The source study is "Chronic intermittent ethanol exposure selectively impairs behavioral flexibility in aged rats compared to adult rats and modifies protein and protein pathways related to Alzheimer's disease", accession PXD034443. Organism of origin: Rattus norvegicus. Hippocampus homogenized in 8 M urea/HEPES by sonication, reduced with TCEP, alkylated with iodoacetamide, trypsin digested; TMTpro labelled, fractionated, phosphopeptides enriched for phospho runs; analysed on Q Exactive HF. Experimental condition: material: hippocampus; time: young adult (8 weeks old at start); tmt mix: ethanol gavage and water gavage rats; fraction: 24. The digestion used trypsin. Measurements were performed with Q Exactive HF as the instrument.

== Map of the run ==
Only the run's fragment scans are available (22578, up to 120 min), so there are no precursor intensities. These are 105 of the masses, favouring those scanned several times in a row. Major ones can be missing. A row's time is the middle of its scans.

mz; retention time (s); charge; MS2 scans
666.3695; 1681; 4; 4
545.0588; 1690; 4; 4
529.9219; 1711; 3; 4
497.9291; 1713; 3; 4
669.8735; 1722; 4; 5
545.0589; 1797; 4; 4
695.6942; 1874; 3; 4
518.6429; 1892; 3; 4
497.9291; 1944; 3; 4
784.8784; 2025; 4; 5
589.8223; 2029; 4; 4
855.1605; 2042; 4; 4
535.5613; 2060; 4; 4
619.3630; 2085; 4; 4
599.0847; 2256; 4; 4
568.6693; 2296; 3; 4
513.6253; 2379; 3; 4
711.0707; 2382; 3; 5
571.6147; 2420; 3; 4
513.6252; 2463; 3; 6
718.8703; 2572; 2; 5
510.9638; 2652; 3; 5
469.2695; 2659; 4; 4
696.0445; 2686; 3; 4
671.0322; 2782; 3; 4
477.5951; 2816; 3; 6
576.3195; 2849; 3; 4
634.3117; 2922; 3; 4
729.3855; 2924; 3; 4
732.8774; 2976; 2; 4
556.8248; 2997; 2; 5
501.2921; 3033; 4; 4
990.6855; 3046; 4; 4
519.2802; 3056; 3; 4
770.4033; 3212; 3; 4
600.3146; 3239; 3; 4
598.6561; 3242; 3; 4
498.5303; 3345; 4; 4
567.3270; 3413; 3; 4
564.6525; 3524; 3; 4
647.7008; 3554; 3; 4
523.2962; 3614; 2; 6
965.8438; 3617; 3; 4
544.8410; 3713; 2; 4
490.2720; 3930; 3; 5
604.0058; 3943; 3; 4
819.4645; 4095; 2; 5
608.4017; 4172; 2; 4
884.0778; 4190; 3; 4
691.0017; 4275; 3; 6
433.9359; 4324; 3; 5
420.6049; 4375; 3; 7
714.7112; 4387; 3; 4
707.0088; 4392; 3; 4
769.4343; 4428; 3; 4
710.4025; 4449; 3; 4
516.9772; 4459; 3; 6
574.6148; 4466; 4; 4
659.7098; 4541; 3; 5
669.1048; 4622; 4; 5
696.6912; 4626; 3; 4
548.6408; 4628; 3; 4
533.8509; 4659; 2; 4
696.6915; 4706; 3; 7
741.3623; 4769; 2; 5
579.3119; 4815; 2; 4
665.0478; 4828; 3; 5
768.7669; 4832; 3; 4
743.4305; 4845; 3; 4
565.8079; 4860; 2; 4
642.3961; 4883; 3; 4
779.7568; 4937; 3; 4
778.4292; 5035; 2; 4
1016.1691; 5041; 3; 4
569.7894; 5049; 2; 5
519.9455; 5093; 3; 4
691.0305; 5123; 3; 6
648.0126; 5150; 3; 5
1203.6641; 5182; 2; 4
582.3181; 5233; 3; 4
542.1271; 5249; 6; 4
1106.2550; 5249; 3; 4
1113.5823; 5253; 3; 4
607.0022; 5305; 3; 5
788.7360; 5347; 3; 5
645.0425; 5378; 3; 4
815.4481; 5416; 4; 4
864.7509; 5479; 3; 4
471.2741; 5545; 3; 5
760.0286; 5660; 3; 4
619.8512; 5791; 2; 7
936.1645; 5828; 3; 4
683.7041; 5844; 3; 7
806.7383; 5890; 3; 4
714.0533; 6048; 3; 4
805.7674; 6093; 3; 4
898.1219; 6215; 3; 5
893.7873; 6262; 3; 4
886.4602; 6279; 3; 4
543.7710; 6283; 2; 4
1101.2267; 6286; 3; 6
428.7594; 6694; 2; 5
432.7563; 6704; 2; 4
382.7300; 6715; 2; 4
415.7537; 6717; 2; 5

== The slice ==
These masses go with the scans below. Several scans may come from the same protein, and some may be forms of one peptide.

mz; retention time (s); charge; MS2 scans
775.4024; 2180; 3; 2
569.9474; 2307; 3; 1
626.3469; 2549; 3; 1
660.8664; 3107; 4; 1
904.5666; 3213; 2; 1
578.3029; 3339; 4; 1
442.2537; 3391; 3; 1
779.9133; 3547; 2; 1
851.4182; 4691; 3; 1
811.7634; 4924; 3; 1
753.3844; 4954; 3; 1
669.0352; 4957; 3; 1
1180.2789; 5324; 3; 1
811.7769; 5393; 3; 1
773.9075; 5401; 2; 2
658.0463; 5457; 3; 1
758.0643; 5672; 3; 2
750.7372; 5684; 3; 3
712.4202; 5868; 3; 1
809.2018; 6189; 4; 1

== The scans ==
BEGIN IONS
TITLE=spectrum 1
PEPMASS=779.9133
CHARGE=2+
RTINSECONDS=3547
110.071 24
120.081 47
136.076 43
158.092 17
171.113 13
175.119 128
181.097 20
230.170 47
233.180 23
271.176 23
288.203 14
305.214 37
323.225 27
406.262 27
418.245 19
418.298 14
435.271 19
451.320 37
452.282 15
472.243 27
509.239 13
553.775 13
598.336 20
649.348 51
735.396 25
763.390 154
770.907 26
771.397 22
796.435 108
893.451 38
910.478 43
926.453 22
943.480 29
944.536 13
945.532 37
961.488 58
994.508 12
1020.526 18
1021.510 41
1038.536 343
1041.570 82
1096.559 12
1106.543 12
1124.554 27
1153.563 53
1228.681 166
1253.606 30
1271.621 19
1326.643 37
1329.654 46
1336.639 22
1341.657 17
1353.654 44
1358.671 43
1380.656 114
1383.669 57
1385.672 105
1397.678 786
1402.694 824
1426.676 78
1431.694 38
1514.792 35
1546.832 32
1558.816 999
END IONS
What each peak is: 1558.816 [prec], 1038.536 [y8], 763.390 [b4], 175.119 [y1], 796.435 [y6], 961.488 [b6], 1153.563 [y9], 649.348 [b3], 120.081 [F immonium], 910.478 [y7], 136.076 [Y immonium], 1021.510 [y8-17], 893.451 [y7-17], 305.214 [intact tag], 1253.606 [b8-18], 943.480 [b6-18], 406.262 [b1], 1124.554 [b7], 770.907 [prec-18^2], 735.396 [a4], 271.176 [y2-17], 771.397 [prec-17^2], 598.336 [y4], 418.245 [y3-17], 435.271 [y3], 1271.621 [b8], 1020.526 [y8-18], 158.092 [y1-17], 288.203 [y2], 509.239 [internal-PTYF], 1106.543 [b7-18], 1096.559 [a7]
Peptide call: (tmtpro)-TDQNPTYFLR (99%)
From: 5'-nucleotidase domain containing 3 (Nt5dc3, D3ZAI6)

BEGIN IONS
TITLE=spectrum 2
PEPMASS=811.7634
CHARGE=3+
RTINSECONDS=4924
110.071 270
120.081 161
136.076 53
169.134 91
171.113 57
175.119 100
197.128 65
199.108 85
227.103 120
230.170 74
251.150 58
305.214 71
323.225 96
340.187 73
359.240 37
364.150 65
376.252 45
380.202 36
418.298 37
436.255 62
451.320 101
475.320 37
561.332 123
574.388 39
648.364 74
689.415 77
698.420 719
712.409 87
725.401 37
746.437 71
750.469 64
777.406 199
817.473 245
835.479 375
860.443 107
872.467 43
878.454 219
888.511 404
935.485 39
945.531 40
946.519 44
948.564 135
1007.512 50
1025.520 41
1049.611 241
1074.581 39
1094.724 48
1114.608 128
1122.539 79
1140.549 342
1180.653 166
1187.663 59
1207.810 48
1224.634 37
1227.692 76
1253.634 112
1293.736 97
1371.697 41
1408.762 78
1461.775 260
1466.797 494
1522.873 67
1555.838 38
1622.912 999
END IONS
What each peak is: 698.420 [y6], 835.479 [y7], 1140.549 [b8], 110.071 [H immonium], 817.473 [y7-18], 1049.611 [y9], 878.454 [b6], 777.406 [b5], 1180.653 [y10], 120.081 [F immonium], 948.564 [y8], 561.332 [b3], 1253.634 [b9], 860.443 [b6-18], 175.119 [y1], 1293.736 [y11], 1122.539 [b8-18], 1408.762 [y12], 648.364 [b4], 340.187 [internal-PIE], 305.214 [intact tag], 364.150 [internal-TFD], 251.150 [internal-LH], 1007.512 [b7-18], 376.252 [b1], 1025.520 [b7], 1555.838 [y13], 359.240 [y3]
Peptide call: (tmtpro)-AGQSETFDLMTLHPIEIAR (99%)
From: SOS Ras/Rho guanine nucleotide exchange factor 2 (Sos2, A0ABK0M1M3)

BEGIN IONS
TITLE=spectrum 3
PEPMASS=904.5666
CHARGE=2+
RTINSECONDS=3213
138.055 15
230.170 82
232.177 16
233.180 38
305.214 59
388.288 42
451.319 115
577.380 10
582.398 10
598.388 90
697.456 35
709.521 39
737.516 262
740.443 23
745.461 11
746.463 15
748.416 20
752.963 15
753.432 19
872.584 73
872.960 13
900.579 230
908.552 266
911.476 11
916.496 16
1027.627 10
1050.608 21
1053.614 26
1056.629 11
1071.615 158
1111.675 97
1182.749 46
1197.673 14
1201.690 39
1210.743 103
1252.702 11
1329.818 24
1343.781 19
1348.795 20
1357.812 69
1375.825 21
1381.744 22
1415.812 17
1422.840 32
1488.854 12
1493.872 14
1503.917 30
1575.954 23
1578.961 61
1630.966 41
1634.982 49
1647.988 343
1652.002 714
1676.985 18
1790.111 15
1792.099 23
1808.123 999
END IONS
What each peak is: 1808.123 [prec], 908.552 [y5], 737.516 [b1], 900.579 [b2], 1071.615 [y6], 451.319 [y1], 1210.743 [b5], 1111.675 [b4], 598.388 [y2], 872.584 [a2], 1357.812 [b6], 305.214 [intact tag], 1182.749 [a5], 709.521 [a1], 697.456 [y3], 1329.818 [a6]
Peptide call: (tmtpro)-K(tmtpro)YPNVFK(tmtpro) (99%)
From: S-adenosylhomocysteine hydrolase-like protein 1 (Ahcyl1, B5DFN2)

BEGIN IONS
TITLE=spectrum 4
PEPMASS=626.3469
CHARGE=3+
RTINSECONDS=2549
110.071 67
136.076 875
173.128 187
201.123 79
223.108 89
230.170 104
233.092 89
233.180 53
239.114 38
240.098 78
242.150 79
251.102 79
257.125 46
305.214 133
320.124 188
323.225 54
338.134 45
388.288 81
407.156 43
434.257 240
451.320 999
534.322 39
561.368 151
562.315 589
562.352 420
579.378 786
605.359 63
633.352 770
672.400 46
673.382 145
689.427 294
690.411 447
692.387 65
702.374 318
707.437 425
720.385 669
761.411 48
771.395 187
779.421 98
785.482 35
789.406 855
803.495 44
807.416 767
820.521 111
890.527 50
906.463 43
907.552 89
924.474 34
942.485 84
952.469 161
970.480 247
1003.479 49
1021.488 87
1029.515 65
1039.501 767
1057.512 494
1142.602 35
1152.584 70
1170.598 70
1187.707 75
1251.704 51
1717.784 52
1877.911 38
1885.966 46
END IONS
What each peak is: 451.320 [y1], 136.076 [Y immonium], 789.406 [b5-18], 579.378 [y2], 633.352 [b3], 807.416 [b5], 1039.501 [b7-18], 720.385 [b4], 562.315 [b2], 1057.512 [b7], 690.411 [y3-17], 707.437 [y3], 562.352 [y2-17], 702.374 [b4-18], 689.427 [y3-18], 970.480 [b6], 434.257 [b1], 320.124 [internal-SSY-18], 173.128 [internal-SL-28], 952.469 [b6-18], 561.368 [y2-18], 305.214 [intact tag], 820.521 [y4], 779.421 [a5], 907.552 [y5], 233.092 [internal-SY-18], 223.108 [internal-SY-28], 942.485 [a6], 251.102 [internal-SY], 242.150 [internal-LQ], 201.123 [internal-SL], 1152.584 [b8-18], 1170.598 [b8], 692.387 [a4], 1029.515 [a7], 605.359 [a3], 890.527 [y5-17], 257.125 [internal-QQ], 338.134 [internal-SSY], 803.495 [y4-17], 534.322 [a2], 1142.602 [a8]
Peptide call: (tmtpro)-EQASSYSLQQK(tmtpro) (99%)
From: Mitochondrial potassium channel (Ccdc51, Q5PPN7)

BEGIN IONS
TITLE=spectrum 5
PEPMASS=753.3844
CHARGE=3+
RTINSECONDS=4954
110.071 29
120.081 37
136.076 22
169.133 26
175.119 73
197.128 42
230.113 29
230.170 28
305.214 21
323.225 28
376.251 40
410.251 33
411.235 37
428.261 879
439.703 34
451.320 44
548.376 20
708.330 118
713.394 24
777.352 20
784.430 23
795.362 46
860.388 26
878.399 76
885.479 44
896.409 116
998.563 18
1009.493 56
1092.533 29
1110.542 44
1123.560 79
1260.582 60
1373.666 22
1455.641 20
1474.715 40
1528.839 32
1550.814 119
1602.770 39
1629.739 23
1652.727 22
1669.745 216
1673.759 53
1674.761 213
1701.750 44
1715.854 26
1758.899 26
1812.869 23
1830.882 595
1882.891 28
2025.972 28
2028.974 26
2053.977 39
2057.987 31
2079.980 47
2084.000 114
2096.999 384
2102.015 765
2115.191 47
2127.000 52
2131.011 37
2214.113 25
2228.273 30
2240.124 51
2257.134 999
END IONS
What each peak is: no ion series assigned
Peptide call: unidentified

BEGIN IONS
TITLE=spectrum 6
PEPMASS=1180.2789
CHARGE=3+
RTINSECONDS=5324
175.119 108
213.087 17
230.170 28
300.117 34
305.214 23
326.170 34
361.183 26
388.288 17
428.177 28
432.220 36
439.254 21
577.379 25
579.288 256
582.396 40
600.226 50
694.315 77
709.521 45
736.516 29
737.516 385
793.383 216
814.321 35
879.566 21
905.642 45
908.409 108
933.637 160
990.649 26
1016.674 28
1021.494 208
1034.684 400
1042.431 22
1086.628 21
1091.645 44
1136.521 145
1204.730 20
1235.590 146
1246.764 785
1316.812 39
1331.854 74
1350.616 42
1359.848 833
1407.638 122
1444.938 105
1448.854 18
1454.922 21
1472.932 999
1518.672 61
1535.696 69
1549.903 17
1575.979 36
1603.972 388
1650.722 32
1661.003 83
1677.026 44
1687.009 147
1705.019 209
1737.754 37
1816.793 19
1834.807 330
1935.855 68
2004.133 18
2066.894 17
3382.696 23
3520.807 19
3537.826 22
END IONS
What each peak is: 1472.932 [b8], 1359.848 [b7], 1246.764 [b6], 1034.684 [b4], 1603.972 [b9], 737.516 [b1], 1834.807 [y17], 579.288 [y5], 793.383 [y7], 1705.019 [b10], 1021.494 [y9], 933.637 [b3], 1687.009 [b10-18], 1235.590 [y11], 1136.521 [y10], 1407.638 [y13], 908.409 [y8], 175.119 [y1], 1444.938 [a8], 694.315 [y6], 1331.854 [a7], 1535.696 [y14], 1935.855 [y18], 1518.672 [y14-17], 600.226 [internal-PSDQGD], 905.642 [a3], 709.521 [a1], 1677.026 [a10], 1350.616 [y12], 1737.754 [y16], 1575.979 [a9], 432.220 [y4], 326.170 [internal-PDL], 300.117 [internal-PSD], 1650.722 [y15], 1016.674 [b4-18], 428.177 [internal-PSDQ], 361.183 [y3], 305.214 [intact tag], 1454.922 [b8-18], 439.254 [internal-PDLL], 1816.793 [y17-18], 2004.133 [b13], 2066.894 [y19], 213.087 [internal-PD]
Peptide call: (tmtpro)-K(tmtpro)PVTPDLLMTPSDQGDVDLDVDFAADR (99%)
From: Sodium-dependent proline transporter (Slc6a7, P28573)

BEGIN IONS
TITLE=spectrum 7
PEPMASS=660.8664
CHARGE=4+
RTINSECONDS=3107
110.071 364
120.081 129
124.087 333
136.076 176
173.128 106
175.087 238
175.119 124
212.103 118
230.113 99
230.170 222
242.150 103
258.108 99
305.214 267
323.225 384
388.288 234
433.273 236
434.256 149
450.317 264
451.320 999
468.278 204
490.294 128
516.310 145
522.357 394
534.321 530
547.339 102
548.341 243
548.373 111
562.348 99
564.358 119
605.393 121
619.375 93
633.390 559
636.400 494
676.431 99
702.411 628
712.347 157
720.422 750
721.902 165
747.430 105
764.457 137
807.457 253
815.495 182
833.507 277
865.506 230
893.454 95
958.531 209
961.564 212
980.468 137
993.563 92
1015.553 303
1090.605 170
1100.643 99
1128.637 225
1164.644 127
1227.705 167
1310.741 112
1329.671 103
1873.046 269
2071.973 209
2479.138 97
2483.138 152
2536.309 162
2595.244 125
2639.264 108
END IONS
What each peak is: 451.320 [y1], 720.422 [b4], 702.411 [b4-18], 633.390 [b3], 534.321 [b2], 636.400 [y3], 522.357 [y2], 833.507 [b5], 305.214 [intact tag], 433.273 [b1], 865.506 [y5], 961.564 [b6], 815.495 [b5-18], 1090.605 [b7], 516.310 [b2-18], 764.457 [y4], 605.393 [a3], 212.103 [internal-QT-18], 747.430 [y4-17], 242.150 [internal-LQ], 230.113 [internal-QT], 258.108 [internal-QE], 619.375 [y3-17], 993.563 [y6]
Peptide call: (tmtpro)-QTVSLQEQNTTLQTQNAK(tmtpro) (99%)
From: Coiled coil domain containing 88A (Ccdc88a, A0ABK0LW68)

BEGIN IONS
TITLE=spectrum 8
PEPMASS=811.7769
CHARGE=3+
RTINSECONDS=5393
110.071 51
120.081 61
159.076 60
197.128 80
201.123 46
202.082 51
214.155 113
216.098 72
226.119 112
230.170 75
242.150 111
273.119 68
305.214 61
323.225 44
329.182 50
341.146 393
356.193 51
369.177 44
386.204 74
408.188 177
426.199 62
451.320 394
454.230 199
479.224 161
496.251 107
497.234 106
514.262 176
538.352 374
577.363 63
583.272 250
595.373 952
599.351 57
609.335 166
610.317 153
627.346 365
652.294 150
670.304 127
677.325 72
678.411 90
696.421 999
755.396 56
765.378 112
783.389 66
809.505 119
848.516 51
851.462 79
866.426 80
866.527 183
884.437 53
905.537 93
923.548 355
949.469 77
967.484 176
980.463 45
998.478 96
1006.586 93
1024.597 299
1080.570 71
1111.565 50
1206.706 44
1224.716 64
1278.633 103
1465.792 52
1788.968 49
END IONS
What each peak is: 696.421 [y4], 595.373 [y3], 451.320 [y1], 341.146 [internal-PQD], 538.352 [y2], 627.346 [b6], 923.548 [y7], 1024.597 [y8], 583.272 [internal-PQDIE], 454.230 [internal-LPQD], 866.527 [y6], 514.262 [b5], 967.484 [b9], 609.335 [b6-18], 610.317 [b6-17], 670.304 [internal-PQDIES], 809.505 [y5], 214.155 [a2], 226.119 [internal-PQ], 242.150 [b2], 496.251 [b5-18], 497.234 [b5-17], 1278.633 [b12-18], 905.537 [y7-18], 1006.586 [y8-18], 678.411 [y4-18], 949.469 [b9-18], 386.204 [internal-LNSA], 216.098 [internal-TGG], 1080.570 [b10], 273.119 [internal-NSA], 1224.716 [y10], 577.363 [y3-18], 426.199 [b4-17], 305.214 [intact tag], 159.076 [internal-SA], 599.351 [a6], 202.082 [internal-NS], 356.193 [b3], 848.516 [y6-18], 329.182 [internal-LTGG], 1788.968 [y15-18], 201.123 [internal-SL], 1206.706 [y10-18]
Peptide call: QLNSALPQDIESLTGGLTGSK(tmtpro) (99%)
From: PTPRF interacting protein alpha 2 (Ppfia2, A0A8I6AM56)

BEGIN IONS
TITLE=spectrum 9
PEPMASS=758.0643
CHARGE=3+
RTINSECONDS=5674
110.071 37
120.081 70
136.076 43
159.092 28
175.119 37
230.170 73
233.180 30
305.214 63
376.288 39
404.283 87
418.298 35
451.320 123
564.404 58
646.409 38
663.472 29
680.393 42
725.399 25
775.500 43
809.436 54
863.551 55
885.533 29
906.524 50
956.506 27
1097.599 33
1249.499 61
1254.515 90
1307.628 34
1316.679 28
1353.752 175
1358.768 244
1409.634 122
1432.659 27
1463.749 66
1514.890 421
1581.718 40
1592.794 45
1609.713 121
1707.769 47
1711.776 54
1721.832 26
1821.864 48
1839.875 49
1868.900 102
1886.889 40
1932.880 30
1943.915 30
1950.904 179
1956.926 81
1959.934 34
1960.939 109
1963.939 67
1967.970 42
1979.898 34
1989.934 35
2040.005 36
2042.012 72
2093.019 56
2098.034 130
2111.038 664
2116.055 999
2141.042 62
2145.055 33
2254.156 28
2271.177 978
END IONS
What each peak is: 451.320 [y1], 1409.634 [b9], 1609.713 [b11], 1868.900 [y13], 404.283 [b1], 120.081 [F immonium], 1463.749 [y10], 305.214 [intact tag], 564.404 [y2], 863.551 [y5], 809.436 [b4], 1821.864 [b13], 1592.794 [y11], 680.393 [b3], 1581.718 [a11], 376.288 [a1], 663.472 [y3], 1316.679 [y9], 956.506 [b5], 1721.832 [y12]
Peptide call: (tmtpro)-VFEEFMQGDAEVLK(tmtpro) plus a sodium ion in place of a proton (+21.982 Da), site not determined (90%)
From: Inositol-trisphosphate 3-kinase A (Itpka, P17105)

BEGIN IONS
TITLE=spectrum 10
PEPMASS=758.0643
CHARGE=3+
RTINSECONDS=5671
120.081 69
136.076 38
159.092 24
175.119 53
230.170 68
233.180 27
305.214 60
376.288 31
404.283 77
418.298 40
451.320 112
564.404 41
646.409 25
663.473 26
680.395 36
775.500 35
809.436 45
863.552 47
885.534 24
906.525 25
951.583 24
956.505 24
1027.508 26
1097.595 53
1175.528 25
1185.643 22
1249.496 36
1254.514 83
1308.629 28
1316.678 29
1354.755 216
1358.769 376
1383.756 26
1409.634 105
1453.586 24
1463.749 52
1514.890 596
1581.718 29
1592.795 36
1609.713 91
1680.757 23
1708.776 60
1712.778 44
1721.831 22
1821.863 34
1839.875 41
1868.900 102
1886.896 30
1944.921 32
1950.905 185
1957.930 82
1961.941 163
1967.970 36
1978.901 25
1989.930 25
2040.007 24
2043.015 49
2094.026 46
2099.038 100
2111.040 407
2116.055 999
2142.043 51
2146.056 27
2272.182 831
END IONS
The same precursor as scan 9 and at about the same time. Shared peaks include scan 9's y2, y3, y5, y9, y10, y11, y12 and y13.
What each peak is: 2272.182 [prec], 451.320 [y1], 1409.634 [b9], 1868.900 [y13], 1609.713 [b11], 404.283 [b1], 120.081 [F immonium], 305.214 [intact tag], 1708.776 [b12], 1463.749 [y10], 863.552 [y5], 809.436 [b4], 564.404 [y2], 1592.795 [y11], 680.395 [b3], 1821.863 [b13], 376.288 [a1], 1581.718 [a11], 1316.678 [y9], 663.473 [y3], 956.505 [b5], 1185.643 [y8], 1721.831 [y12]
Peptide call: (tmtpro)-VFEEFMQGDAEVLK(tmtpro) and a sodium ion in place of a proton (+21.982 Da), position not fixed by the fragments (90%)
From: Inositol-trisphosphate 3-kinase A (Itpka, P17105)

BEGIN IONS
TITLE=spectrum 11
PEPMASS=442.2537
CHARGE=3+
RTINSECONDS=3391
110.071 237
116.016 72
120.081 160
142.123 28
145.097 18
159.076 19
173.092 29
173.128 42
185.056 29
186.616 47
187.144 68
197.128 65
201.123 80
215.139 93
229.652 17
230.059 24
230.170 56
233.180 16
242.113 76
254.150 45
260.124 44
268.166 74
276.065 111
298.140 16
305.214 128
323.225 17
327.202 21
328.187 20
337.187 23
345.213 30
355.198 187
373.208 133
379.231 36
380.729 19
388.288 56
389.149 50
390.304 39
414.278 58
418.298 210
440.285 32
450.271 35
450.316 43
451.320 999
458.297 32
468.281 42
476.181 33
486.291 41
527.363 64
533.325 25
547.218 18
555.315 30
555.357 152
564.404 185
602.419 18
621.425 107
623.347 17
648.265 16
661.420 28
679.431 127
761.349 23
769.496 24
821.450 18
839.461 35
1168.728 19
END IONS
What each peak is: 451.320 [y1], 355.198 [b4-18], 564.404 [y2], 373.208 [b4], 305.214 [intact tag], 679.431 [y3], 276.065 [internal-C(cam)D], 215.139 [b2], 201.123 [internal-SL], 242.113 [internal-TAS-18], 268.166 [b3-18], 187.144 [a2], 197.128 [b2-18], 389.149 [internal-LC(cam)D], 260.124 [internal-TAS], 468.281 [b5-18], 173.128 [internal-SL-28], 486.291 [b5], 839.461 [y4], 476.181 [internal-SLC(cam)D], 458.297 [a5], 345.213 [a4], 173.092 [internal-TA], 661.420 [y3-18], 761.349 [b7], 159.076 [internal-AS], 821.450 [y4-18], 145.097 [internal-TA-28]
Peptide call: ITASLC(cam)DLK(tmtpro) (99%)
From: Hydroxymethylglutaryl-CoA synthase, cytoplasmic (Hmgcs1, P17425)

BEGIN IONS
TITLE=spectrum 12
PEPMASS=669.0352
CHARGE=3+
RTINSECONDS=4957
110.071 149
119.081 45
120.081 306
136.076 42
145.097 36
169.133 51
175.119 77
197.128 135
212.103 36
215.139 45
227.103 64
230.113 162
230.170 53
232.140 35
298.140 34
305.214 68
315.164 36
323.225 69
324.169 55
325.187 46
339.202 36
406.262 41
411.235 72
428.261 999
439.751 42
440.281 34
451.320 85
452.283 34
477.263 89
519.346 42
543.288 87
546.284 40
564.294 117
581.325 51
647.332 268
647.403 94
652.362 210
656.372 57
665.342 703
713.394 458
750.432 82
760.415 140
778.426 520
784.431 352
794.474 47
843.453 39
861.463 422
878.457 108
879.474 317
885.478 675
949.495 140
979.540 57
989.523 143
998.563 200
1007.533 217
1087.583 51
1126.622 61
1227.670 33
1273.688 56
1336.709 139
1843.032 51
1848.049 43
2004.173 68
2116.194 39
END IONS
What each peak is: 428.261 [y4], 665.342 [b4], 885.478 [y9], 778.426 [b5], 713.394 [y7], 861.463 [b6-18], 784.431 [y8], 879.474 [b6], 647.332 [b4-18], 1007.533 [b7], 998.563 [y10], 230.113 [internal-TQ], 989.523 [b7-18], 760.415 [b5-18], 197.128 [internal-PV], 564.294 [b3], 477.263 [b2], 543.288 [y5], 750.432 [a5], 175.119 [y1], 411.235 [y4-17], 305.214 [intact tag], 1126.622 [y11], 979.540 [a7], 656.372 [y6], 169.133 [internal-PV-28], 215.139 [internal-TL], 546.284 [b3-18], 212.103 [internal-TQ-18], 232.140 [y2], 1227.670 [y12]
Peptide call: (tmtpro)-GDSTLTQITAGLDPVGR (99%)
From: Guanine nucleotide-binding protein G(I)/G(S)/G(T) subunit beta-2 (Gnb2, P54313)

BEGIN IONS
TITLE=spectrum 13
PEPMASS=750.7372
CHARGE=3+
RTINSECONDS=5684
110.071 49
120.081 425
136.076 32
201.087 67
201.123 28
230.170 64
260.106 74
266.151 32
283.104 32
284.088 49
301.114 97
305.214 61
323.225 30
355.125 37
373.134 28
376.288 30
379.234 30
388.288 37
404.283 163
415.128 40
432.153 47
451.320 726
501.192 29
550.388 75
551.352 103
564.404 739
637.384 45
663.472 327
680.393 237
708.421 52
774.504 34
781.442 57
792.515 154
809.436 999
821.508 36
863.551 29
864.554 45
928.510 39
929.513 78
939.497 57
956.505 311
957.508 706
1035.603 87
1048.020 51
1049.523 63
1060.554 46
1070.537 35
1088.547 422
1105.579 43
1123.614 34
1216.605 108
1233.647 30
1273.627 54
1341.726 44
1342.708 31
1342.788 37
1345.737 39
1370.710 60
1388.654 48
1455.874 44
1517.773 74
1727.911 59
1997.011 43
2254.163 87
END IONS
Relative to scan 9, the neutral mass is about 21.98 Da lighter. Shared peaks include that scan's b1, b3, b4, b5, y1, y2, y3 and y5.
What each peak is: 809.436 [b4], 564.404 [y2], 451.320 [y1], 120.081 [F immonium], 663.472 [y3], 956.505 [b5], 680.393 [b3], 404.283 [b1], 792.515 [y4], 551.352 [b2], 301.114 [internal-QGD], 1035.603 [y7], 260.106 [internal-MQ], 201.087 [internal-AE], 305.214 [intact tag], 781.442 [a4], 432.153 [internal-MQGD], 928.510 [a5], 774.504 [y4-18], 376.288 [a1], 863.551 [y5], 373.134 [internal-GDAE]
Peptide call: (tmtpro)-VFEEFMQGDAEVLK(tmtpro) (99%)
From: Inositol-trisphosphate 3-kinase A (Itpka, P17105)

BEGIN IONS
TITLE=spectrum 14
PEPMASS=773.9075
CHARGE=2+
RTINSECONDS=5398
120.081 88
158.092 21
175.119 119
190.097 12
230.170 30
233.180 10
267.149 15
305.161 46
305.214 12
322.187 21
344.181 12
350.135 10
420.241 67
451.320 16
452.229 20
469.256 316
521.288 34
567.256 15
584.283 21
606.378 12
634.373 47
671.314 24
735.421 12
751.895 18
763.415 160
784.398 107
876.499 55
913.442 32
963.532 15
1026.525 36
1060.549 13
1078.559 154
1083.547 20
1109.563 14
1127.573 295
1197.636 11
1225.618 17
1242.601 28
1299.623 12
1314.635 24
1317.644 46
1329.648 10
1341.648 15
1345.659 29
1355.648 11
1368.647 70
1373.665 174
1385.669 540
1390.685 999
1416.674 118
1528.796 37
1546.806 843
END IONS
What each peak is: 1546.806 [prec], 469.256 [y3], 1127.573 [y9], 763.415 [b4], 1078.559 [b7], 175.119 [y1], 784.398 [y6], 120.081 [F immonium], 420.241 [b1], 876.499 [b5], 634.373 [b3], 305.161 [y2-17], 1026.525 [y8], 521.288 [b2], 913.442 [y7], 671.314 [y5], 158.092 [y1-17], 584.283 [y4], 322.187 [y2], 452.229 [y3-17], 1225.618 [b8], 567.256 [y4-17], 963.532 [b6], 1109.563 [y9-18], 1060.549 [b7-18], 305.214 [intact tag], 344.181 [internal-TLE], 606.378 [a3], 735.421 [a4], 1197.636 [a8], 350.135 [internal-SDF]
Peptide call: (tmtpro)-DTLEISDFFR (99%)
From: Inositol-trisphosphate 3-kinase A (Itpka, P17105)

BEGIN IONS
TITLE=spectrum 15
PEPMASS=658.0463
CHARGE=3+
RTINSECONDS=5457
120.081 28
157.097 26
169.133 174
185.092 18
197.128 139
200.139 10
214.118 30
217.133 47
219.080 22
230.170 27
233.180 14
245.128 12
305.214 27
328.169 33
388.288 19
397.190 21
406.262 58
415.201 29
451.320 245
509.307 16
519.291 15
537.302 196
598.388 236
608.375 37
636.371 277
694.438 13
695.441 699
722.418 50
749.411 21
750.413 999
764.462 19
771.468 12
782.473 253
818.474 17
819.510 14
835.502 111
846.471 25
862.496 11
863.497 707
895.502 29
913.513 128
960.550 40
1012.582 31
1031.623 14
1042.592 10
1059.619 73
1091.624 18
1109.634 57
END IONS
What each peak is: 750.413 [b4], 863.497 [b5], 695.441 [y3], 636.371 [b3], 782.473 [y4], 451.320 [y1], 598.388 [y2], 537.302 [b2], 169.133 [internal-PV-28], 197.128 [internal-PV], 913.513 [y5], 835.502 [a5], 1059.619 [b7], 406.262 [b1], 1109.634 [y7], 722.418 [a4], 217.133 [internal-PF-28], 960.550 [b6], 608.375 [a3], 328.169 [internal-PVM], 1012.582 [y6], 214.118 [internal-VN], 415.201 [internal-PVMS], 895.502 [y5-18], 120.081 [F immonium], 305.214 [intact tag], 157.097 [internal-SP-28], 846.471 [b5-17], 219.080 [internal-MS], 764.462 [y4-18], 1091.624 [y7-18], 185.092 [internal-SP], 509.307 [a2], 519.291 [b2-18], 1031.623 [a7], 245.128 [internal-PF], 1042.592 [b7-17]
Peptide call: (tmtpro)-TMVNLPVMSPFK(tmtpro) (99%)
From: Inositol-trisphosphate 3-kinase A (Itpka, P17105)

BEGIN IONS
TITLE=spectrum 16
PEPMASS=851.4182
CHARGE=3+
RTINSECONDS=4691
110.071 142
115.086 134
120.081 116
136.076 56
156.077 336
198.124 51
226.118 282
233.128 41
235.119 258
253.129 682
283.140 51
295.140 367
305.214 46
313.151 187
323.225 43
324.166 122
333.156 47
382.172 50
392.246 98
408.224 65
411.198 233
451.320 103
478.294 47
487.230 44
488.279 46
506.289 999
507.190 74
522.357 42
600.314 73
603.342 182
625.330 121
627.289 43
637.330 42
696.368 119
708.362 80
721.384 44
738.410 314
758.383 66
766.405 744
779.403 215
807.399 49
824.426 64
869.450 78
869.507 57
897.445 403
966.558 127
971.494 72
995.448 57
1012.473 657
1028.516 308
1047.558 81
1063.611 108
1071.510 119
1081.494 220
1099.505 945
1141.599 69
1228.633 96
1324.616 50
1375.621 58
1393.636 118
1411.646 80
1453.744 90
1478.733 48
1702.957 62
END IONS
What each peak is: 506.289 [b2], 1099.505 [b7], 766.405 [b4], 253.129 [y2], 1012.473 [b6], 897.445 [b5], 295.140 [internal-SPQ-18], 156.077 [y1], 738.410 [a4], 1028.516 [y10], 226.118 [internal-PQ], 235.119 [y2-18], 411.198 [y4], 1081.494 [b7-18], 313.151 [internal-SPQ], 603.342 [b3], 110.071 [H immonium], 324.166 [y3], 625.330 [y6], 696.368 [y7], 1071.510 [a7], 1393.636 [b10-18], 120.081 [F immonium], 392.246 [b1], 1228.633 [y12], 1453.744 [y14], 1411.646 [b10], 869.450 [a5], 507.190 [internal-PYMD], 971.494 [y9], 1141.599 [y11], 824.426 [y8], 995.448 [b6-17], 136.076 [Y immonium], 198.124 [internal-PQ-28], 1324.616 [b9], 807.399 [y8-17], 333.156 [internal-GFQ], 478.294 [a2], 305.214 [intact tag], 488.279 [b2-18]
Peptide call: (tmtpro)-SNPYMDSPQSIGFQATISAPH (99%)
From: Protein-L-isoaspartate(D-aspartate) O-methyltransferase (Pcmt1, P22062)

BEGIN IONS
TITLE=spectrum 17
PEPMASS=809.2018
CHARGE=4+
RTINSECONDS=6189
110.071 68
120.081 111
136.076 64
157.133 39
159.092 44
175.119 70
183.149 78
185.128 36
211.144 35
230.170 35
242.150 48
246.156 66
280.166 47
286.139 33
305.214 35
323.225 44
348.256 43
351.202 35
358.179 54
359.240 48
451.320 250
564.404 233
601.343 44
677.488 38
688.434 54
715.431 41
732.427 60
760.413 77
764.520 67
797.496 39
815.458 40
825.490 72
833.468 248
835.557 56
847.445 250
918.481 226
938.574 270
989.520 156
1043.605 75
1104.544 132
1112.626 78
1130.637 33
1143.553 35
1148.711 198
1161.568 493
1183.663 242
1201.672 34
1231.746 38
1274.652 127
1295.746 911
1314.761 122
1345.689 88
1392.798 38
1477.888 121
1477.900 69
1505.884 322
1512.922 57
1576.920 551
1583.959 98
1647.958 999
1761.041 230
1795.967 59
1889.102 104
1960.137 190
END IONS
What each peak is: 1647.958 [b13], 1295.746 [b9], 1576.920 [b12], 1161.568 [y11], 1505.884 [b11], 938.574 [b6], 847.445 [y7], 1761.041 [b14], 918.481 [y8], 1148.711 [b8], 1960.137 [b16], 989.520 [y9], 1104.544 [y10], 1274.652 [y12], 1477.888 [a11], 1889.102 [b15], 1583.959 [b13-64], 1345.689 [y13], 183.149 [internal-LP-28], 760.413 [y6], 825.490 [b5], 175.119 [y1], 110.071 [H immonium], 246.156 [y2], 1512.922 [b12-64], 358.179 [internal-PLM(ox)], 688.434 [b4], 242.150 [internal-QL], 359.240 [y3], 348.256 [a1], 157.133 [internal-LA-28], 797.496 [a5], 1231.746 [b9-64], 1392.798 [b10], 185.128 [internal-LA], 305.214 [intact tag], 1143.553 [y11-18], 211.144 [internal-LP], 286.139 [internal-LGD]
Peptide call: (tmtpro)-AAQLHLPLM(ox)PLAALQALGDAASC(cam)QLLAR (99%)
From: 40-kDa huntingtin-associated protein (F8a1, M0RDU0)

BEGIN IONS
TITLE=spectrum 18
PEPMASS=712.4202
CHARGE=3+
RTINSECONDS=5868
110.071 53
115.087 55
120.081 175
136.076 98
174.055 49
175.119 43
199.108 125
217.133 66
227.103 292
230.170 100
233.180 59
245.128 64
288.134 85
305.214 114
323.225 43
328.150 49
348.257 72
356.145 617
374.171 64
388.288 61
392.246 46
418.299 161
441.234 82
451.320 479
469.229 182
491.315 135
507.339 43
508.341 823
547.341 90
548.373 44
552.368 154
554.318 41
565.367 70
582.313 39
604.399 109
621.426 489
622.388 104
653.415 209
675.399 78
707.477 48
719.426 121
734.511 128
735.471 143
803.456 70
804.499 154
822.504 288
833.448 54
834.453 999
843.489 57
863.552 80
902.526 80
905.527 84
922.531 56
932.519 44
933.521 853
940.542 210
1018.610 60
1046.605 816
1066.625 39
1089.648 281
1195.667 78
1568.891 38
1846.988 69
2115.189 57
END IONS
What each peak is: 834.453 [b5], 933.521 [b6], 508.341 [y2], 1046.605 [b7], 356.145 [internal-PEE], 621.426 [y3], 451.320 [y1], 227.103 [internal-PE], 1089.648 [y7], 469.229 [internal-IPEE], 491.315 [b2], 734.511 [y4], 199.108 [internal-PE-28], 719.426 [b4], 305.214 [intact tag], 604.399 [b3], 905.527 [a6], 863.552 [y5], 1018.610 [a7], 392.246 [b1], 582.313 [internal-PEEIL]
Peptide call: (tmtpro)-SVLDDVIPEEILGK(tmtpro) (99%)
From: mitogen-activated protein kinase kinase (Map2k4, A0ABK0L269)

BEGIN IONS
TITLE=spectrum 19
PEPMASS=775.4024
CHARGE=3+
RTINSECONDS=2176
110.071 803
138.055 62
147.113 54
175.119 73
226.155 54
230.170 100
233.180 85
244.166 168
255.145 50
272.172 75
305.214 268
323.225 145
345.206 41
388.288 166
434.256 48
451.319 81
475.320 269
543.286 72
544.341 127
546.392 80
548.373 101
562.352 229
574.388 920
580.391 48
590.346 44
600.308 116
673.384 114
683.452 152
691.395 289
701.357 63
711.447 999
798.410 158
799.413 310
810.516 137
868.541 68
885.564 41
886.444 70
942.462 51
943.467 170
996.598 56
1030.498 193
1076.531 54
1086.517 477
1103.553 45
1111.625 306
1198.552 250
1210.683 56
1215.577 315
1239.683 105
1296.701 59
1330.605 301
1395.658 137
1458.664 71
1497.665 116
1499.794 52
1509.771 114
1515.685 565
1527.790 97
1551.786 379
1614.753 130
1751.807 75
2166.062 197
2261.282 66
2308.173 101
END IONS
What each peak is: 711.447 [b4], 574.388 [b3], 110.071 [H immonium], 1086.517 [y12], 475.320 [b2], 305.214 [intact tag], 798.410 [y8], 683.452 [a4], 810.516 [b5], 1497.665 [y16-17], 600.308 [y6], 1509.771 [b13-17], 546.392 [a3], 272.172 [y2], 175.119 [y1], 543.286 [y5], 701.357 [y7], 942.462 [y10], 255.145 [y2-17]
Peptide call: (tmtpro)-GLVHVGQDQGSGSPTGPSSPR (99%)
From: Mitochondrial potassium channel (Ccdc51, Q5PPN7)

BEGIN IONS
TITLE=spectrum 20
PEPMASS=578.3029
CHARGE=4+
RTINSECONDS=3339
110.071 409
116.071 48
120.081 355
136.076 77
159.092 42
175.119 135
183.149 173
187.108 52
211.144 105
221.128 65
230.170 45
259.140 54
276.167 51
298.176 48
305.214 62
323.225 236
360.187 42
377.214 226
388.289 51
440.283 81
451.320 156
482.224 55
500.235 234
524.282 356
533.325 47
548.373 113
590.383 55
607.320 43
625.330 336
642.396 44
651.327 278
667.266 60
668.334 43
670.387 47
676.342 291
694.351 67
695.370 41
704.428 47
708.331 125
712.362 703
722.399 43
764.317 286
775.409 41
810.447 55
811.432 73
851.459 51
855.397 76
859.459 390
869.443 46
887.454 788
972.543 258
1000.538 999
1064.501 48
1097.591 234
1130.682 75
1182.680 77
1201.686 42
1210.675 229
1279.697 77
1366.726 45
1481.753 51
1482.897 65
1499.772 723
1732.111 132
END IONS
What each peak is: 1000.538 [b7], 887.454 [b6], 1499.772 [b12], 712.362 [y6], 110.071 [H immonium], 859.459 [a6], 524.282 [y4], 120.081 [F immonium], 625.330 [y5], 651.327 [b4], 972.543 [a7], 1097.591 [b8], 500.235 [internal-PISSD], 1210.675 [b9], 377.214 [y3], 183.149 [internal-LP-28], 175.119 [y1], 211.144 [internal-LP], 1279.697 [b10-18], 1182.680 [a9], 811.432 [y7], 694.351 [y6-18], 305.214 [intact tag], 259.140 [y2-17], 187.108 [internal-VS], 276.167 [y2], 1481.753 [b12-18], 298.176 [internal-PIS], 869.443 [b6-18], 1366.726 [b11-18], 607.320 [y5-18], 360.187 [y3-17]
Peptide call: (tmtpro)-SSGDVHLPISSDVSTFTTR (99%)
From: Phosphatidylinositol-binding clathrin assembly protein (Picalm, O55012)

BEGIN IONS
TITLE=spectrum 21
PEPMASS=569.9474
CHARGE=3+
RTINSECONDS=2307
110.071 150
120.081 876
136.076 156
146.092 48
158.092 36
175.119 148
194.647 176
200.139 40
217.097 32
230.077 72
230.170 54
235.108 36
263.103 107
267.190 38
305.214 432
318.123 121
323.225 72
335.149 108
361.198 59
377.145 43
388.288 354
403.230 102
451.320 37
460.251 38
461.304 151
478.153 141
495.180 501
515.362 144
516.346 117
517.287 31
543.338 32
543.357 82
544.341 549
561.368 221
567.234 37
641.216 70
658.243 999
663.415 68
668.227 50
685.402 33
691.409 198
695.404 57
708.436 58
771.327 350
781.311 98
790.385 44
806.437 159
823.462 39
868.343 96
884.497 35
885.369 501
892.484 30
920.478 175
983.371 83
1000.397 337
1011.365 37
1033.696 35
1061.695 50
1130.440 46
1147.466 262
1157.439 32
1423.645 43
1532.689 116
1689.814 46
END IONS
What each peak is: 658.243 [y4], 120.081 [F immonium], 544.341 [b2-17], 495.180 [y3], 885.369 [y6], 305.214 [intact tag], 771.327 [y5], 1000.397 [y7], 1147.466 [y8], 561.368 [b2], 691.409 [b3-17], 920.478 [b5-17], 806.437 [b4-17], 136.076 [Y immonium], 175.119 [y1], 478.153 [y3-17], 318.123 [y2-17], 335.149 [y2], 263.103 [internal-FD], 403.230 [b4-18^2], 868.343 [y6-17], 983.371 [y7-17], 543.357 [b2-18], 230.077 [internal-DN], 641.216 [y4-17], 708.436 [b3], 695.404 [internal-K(tmtpro)FD], 1130.440 [y8-17], 790.385 [y9^2], 377.145 [internal-FDN], 823.462 [b4], 460.251 [b5-18^2], 235.108 [internal-FD-28], 158.092 [y1-17], 517.287 [b6-17^2]
Peptide call: QK(tmtpro)FDNLYC(cam)C(cam)R (99%)
From: S-adenosylhomocysteine hydrolase-like protein 1 (Ahcyl1, B5DFN2)

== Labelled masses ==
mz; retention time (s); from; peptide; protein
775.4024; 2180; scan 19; (tmtpro)-GLVHVGQDQGSGSPTGPSSPR; Ccdc51
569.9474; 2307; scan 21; QK(tmtpro)FDNLYC(cam)C(cam)R; Ahcyl1
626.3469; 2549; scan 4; (tmtpro)-EQASSYSLQQK(tmtpro); Ccdc51
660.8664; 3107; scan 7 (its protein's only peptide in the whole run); (tmtpro)-QTVSLQEQNTTLQTQNAK(tmtpro); Ccdc88a (rests on one peptide)
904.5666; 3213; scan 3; (tmtpro)-K(tmtpro)YPNVFK(tmtpro); Ahcyl1
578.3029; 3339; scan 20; (tmtpro)-SSGDVHLPISSDVSTFTTR; Picalm
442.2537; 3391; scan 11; ITASLC(cam)DLK(tmtpro); Hmgcs1
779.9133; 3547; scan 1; (tmtpro)-TDQNPTYFLR; Nt5dc3
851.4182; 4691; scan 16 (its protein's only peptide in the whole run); (tmtpro)-SNPYMDSPQSIGFQATISAPH; Pcmt1 (rests on one peptide)
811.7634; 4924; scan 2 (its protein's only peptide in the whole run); (tmtpro)-AGQSETFDLMTLHPIEIAR; Sos2 (rests on one peptide)
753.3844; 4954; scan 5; unknown; -
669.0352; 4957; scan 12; (tmtpro)-GDSTLTQITAGLDPVGR; Gnb2
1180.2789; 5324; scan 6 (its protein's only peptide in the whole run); (tmtpro)-K(tmtpro)PVTPDLLMTPSDQGDVDLDVDFAADR; Slc6a7 (rests on one peptide)
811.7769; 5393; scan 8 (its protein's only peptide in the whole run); QLNSALPQDIESLTGGLTGSK(tmtpro); Ppfia2 (rests on one peptide)
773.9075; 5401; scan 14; (tmtpro)-DTLEISDFFR; Itpka
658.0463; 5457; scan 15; (tmtpro)-TMVNLPVMSPFK(tmtpro); Itpka
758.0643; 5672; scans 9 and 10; (tmtpro)-VFEEFMQGDAEVLK(tmtpro) and a sodium ion in place of a proton (+21.982 Da), position not fixed by the fragments; Itpka
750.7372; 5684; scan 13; (tmtpro)-VFEEFMQGDAEVLK(tmtpro); Itpka
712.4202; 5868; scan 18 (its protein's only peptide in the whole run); (tmtpro)-SVLDDVIPEEILGK(tmtpro); Map2k4 (rests on one peptide)
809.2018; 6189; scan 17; (tmtpro)-AAQLHLPLM(ox)PLAALQALGDAASC(cam)QLLAR; F8a1

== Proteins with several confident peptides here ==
- Scans 3 and 21: 2 peptides of S-adenosylhomocysteine hydrolase-like protein 1 (Ahcyl1, B5DFN2). These scans cover residues 193-199 and 238-247 of its 483 residues.
- Scans 4 and 19: 2 peptides of Mitochondrial potassium channel (Ccdc51, Q5PPN7). These scans cover residues 250-260 and 271-291 of its 410 residues.
- Scans 9, 10, 13, 14 and 15: 3 peptides of Inositol-trisphosphate 3-kinase A (Itpka, P17105). These scans cover residues 170-181, 356-369 and 380-389 of its 459 residues.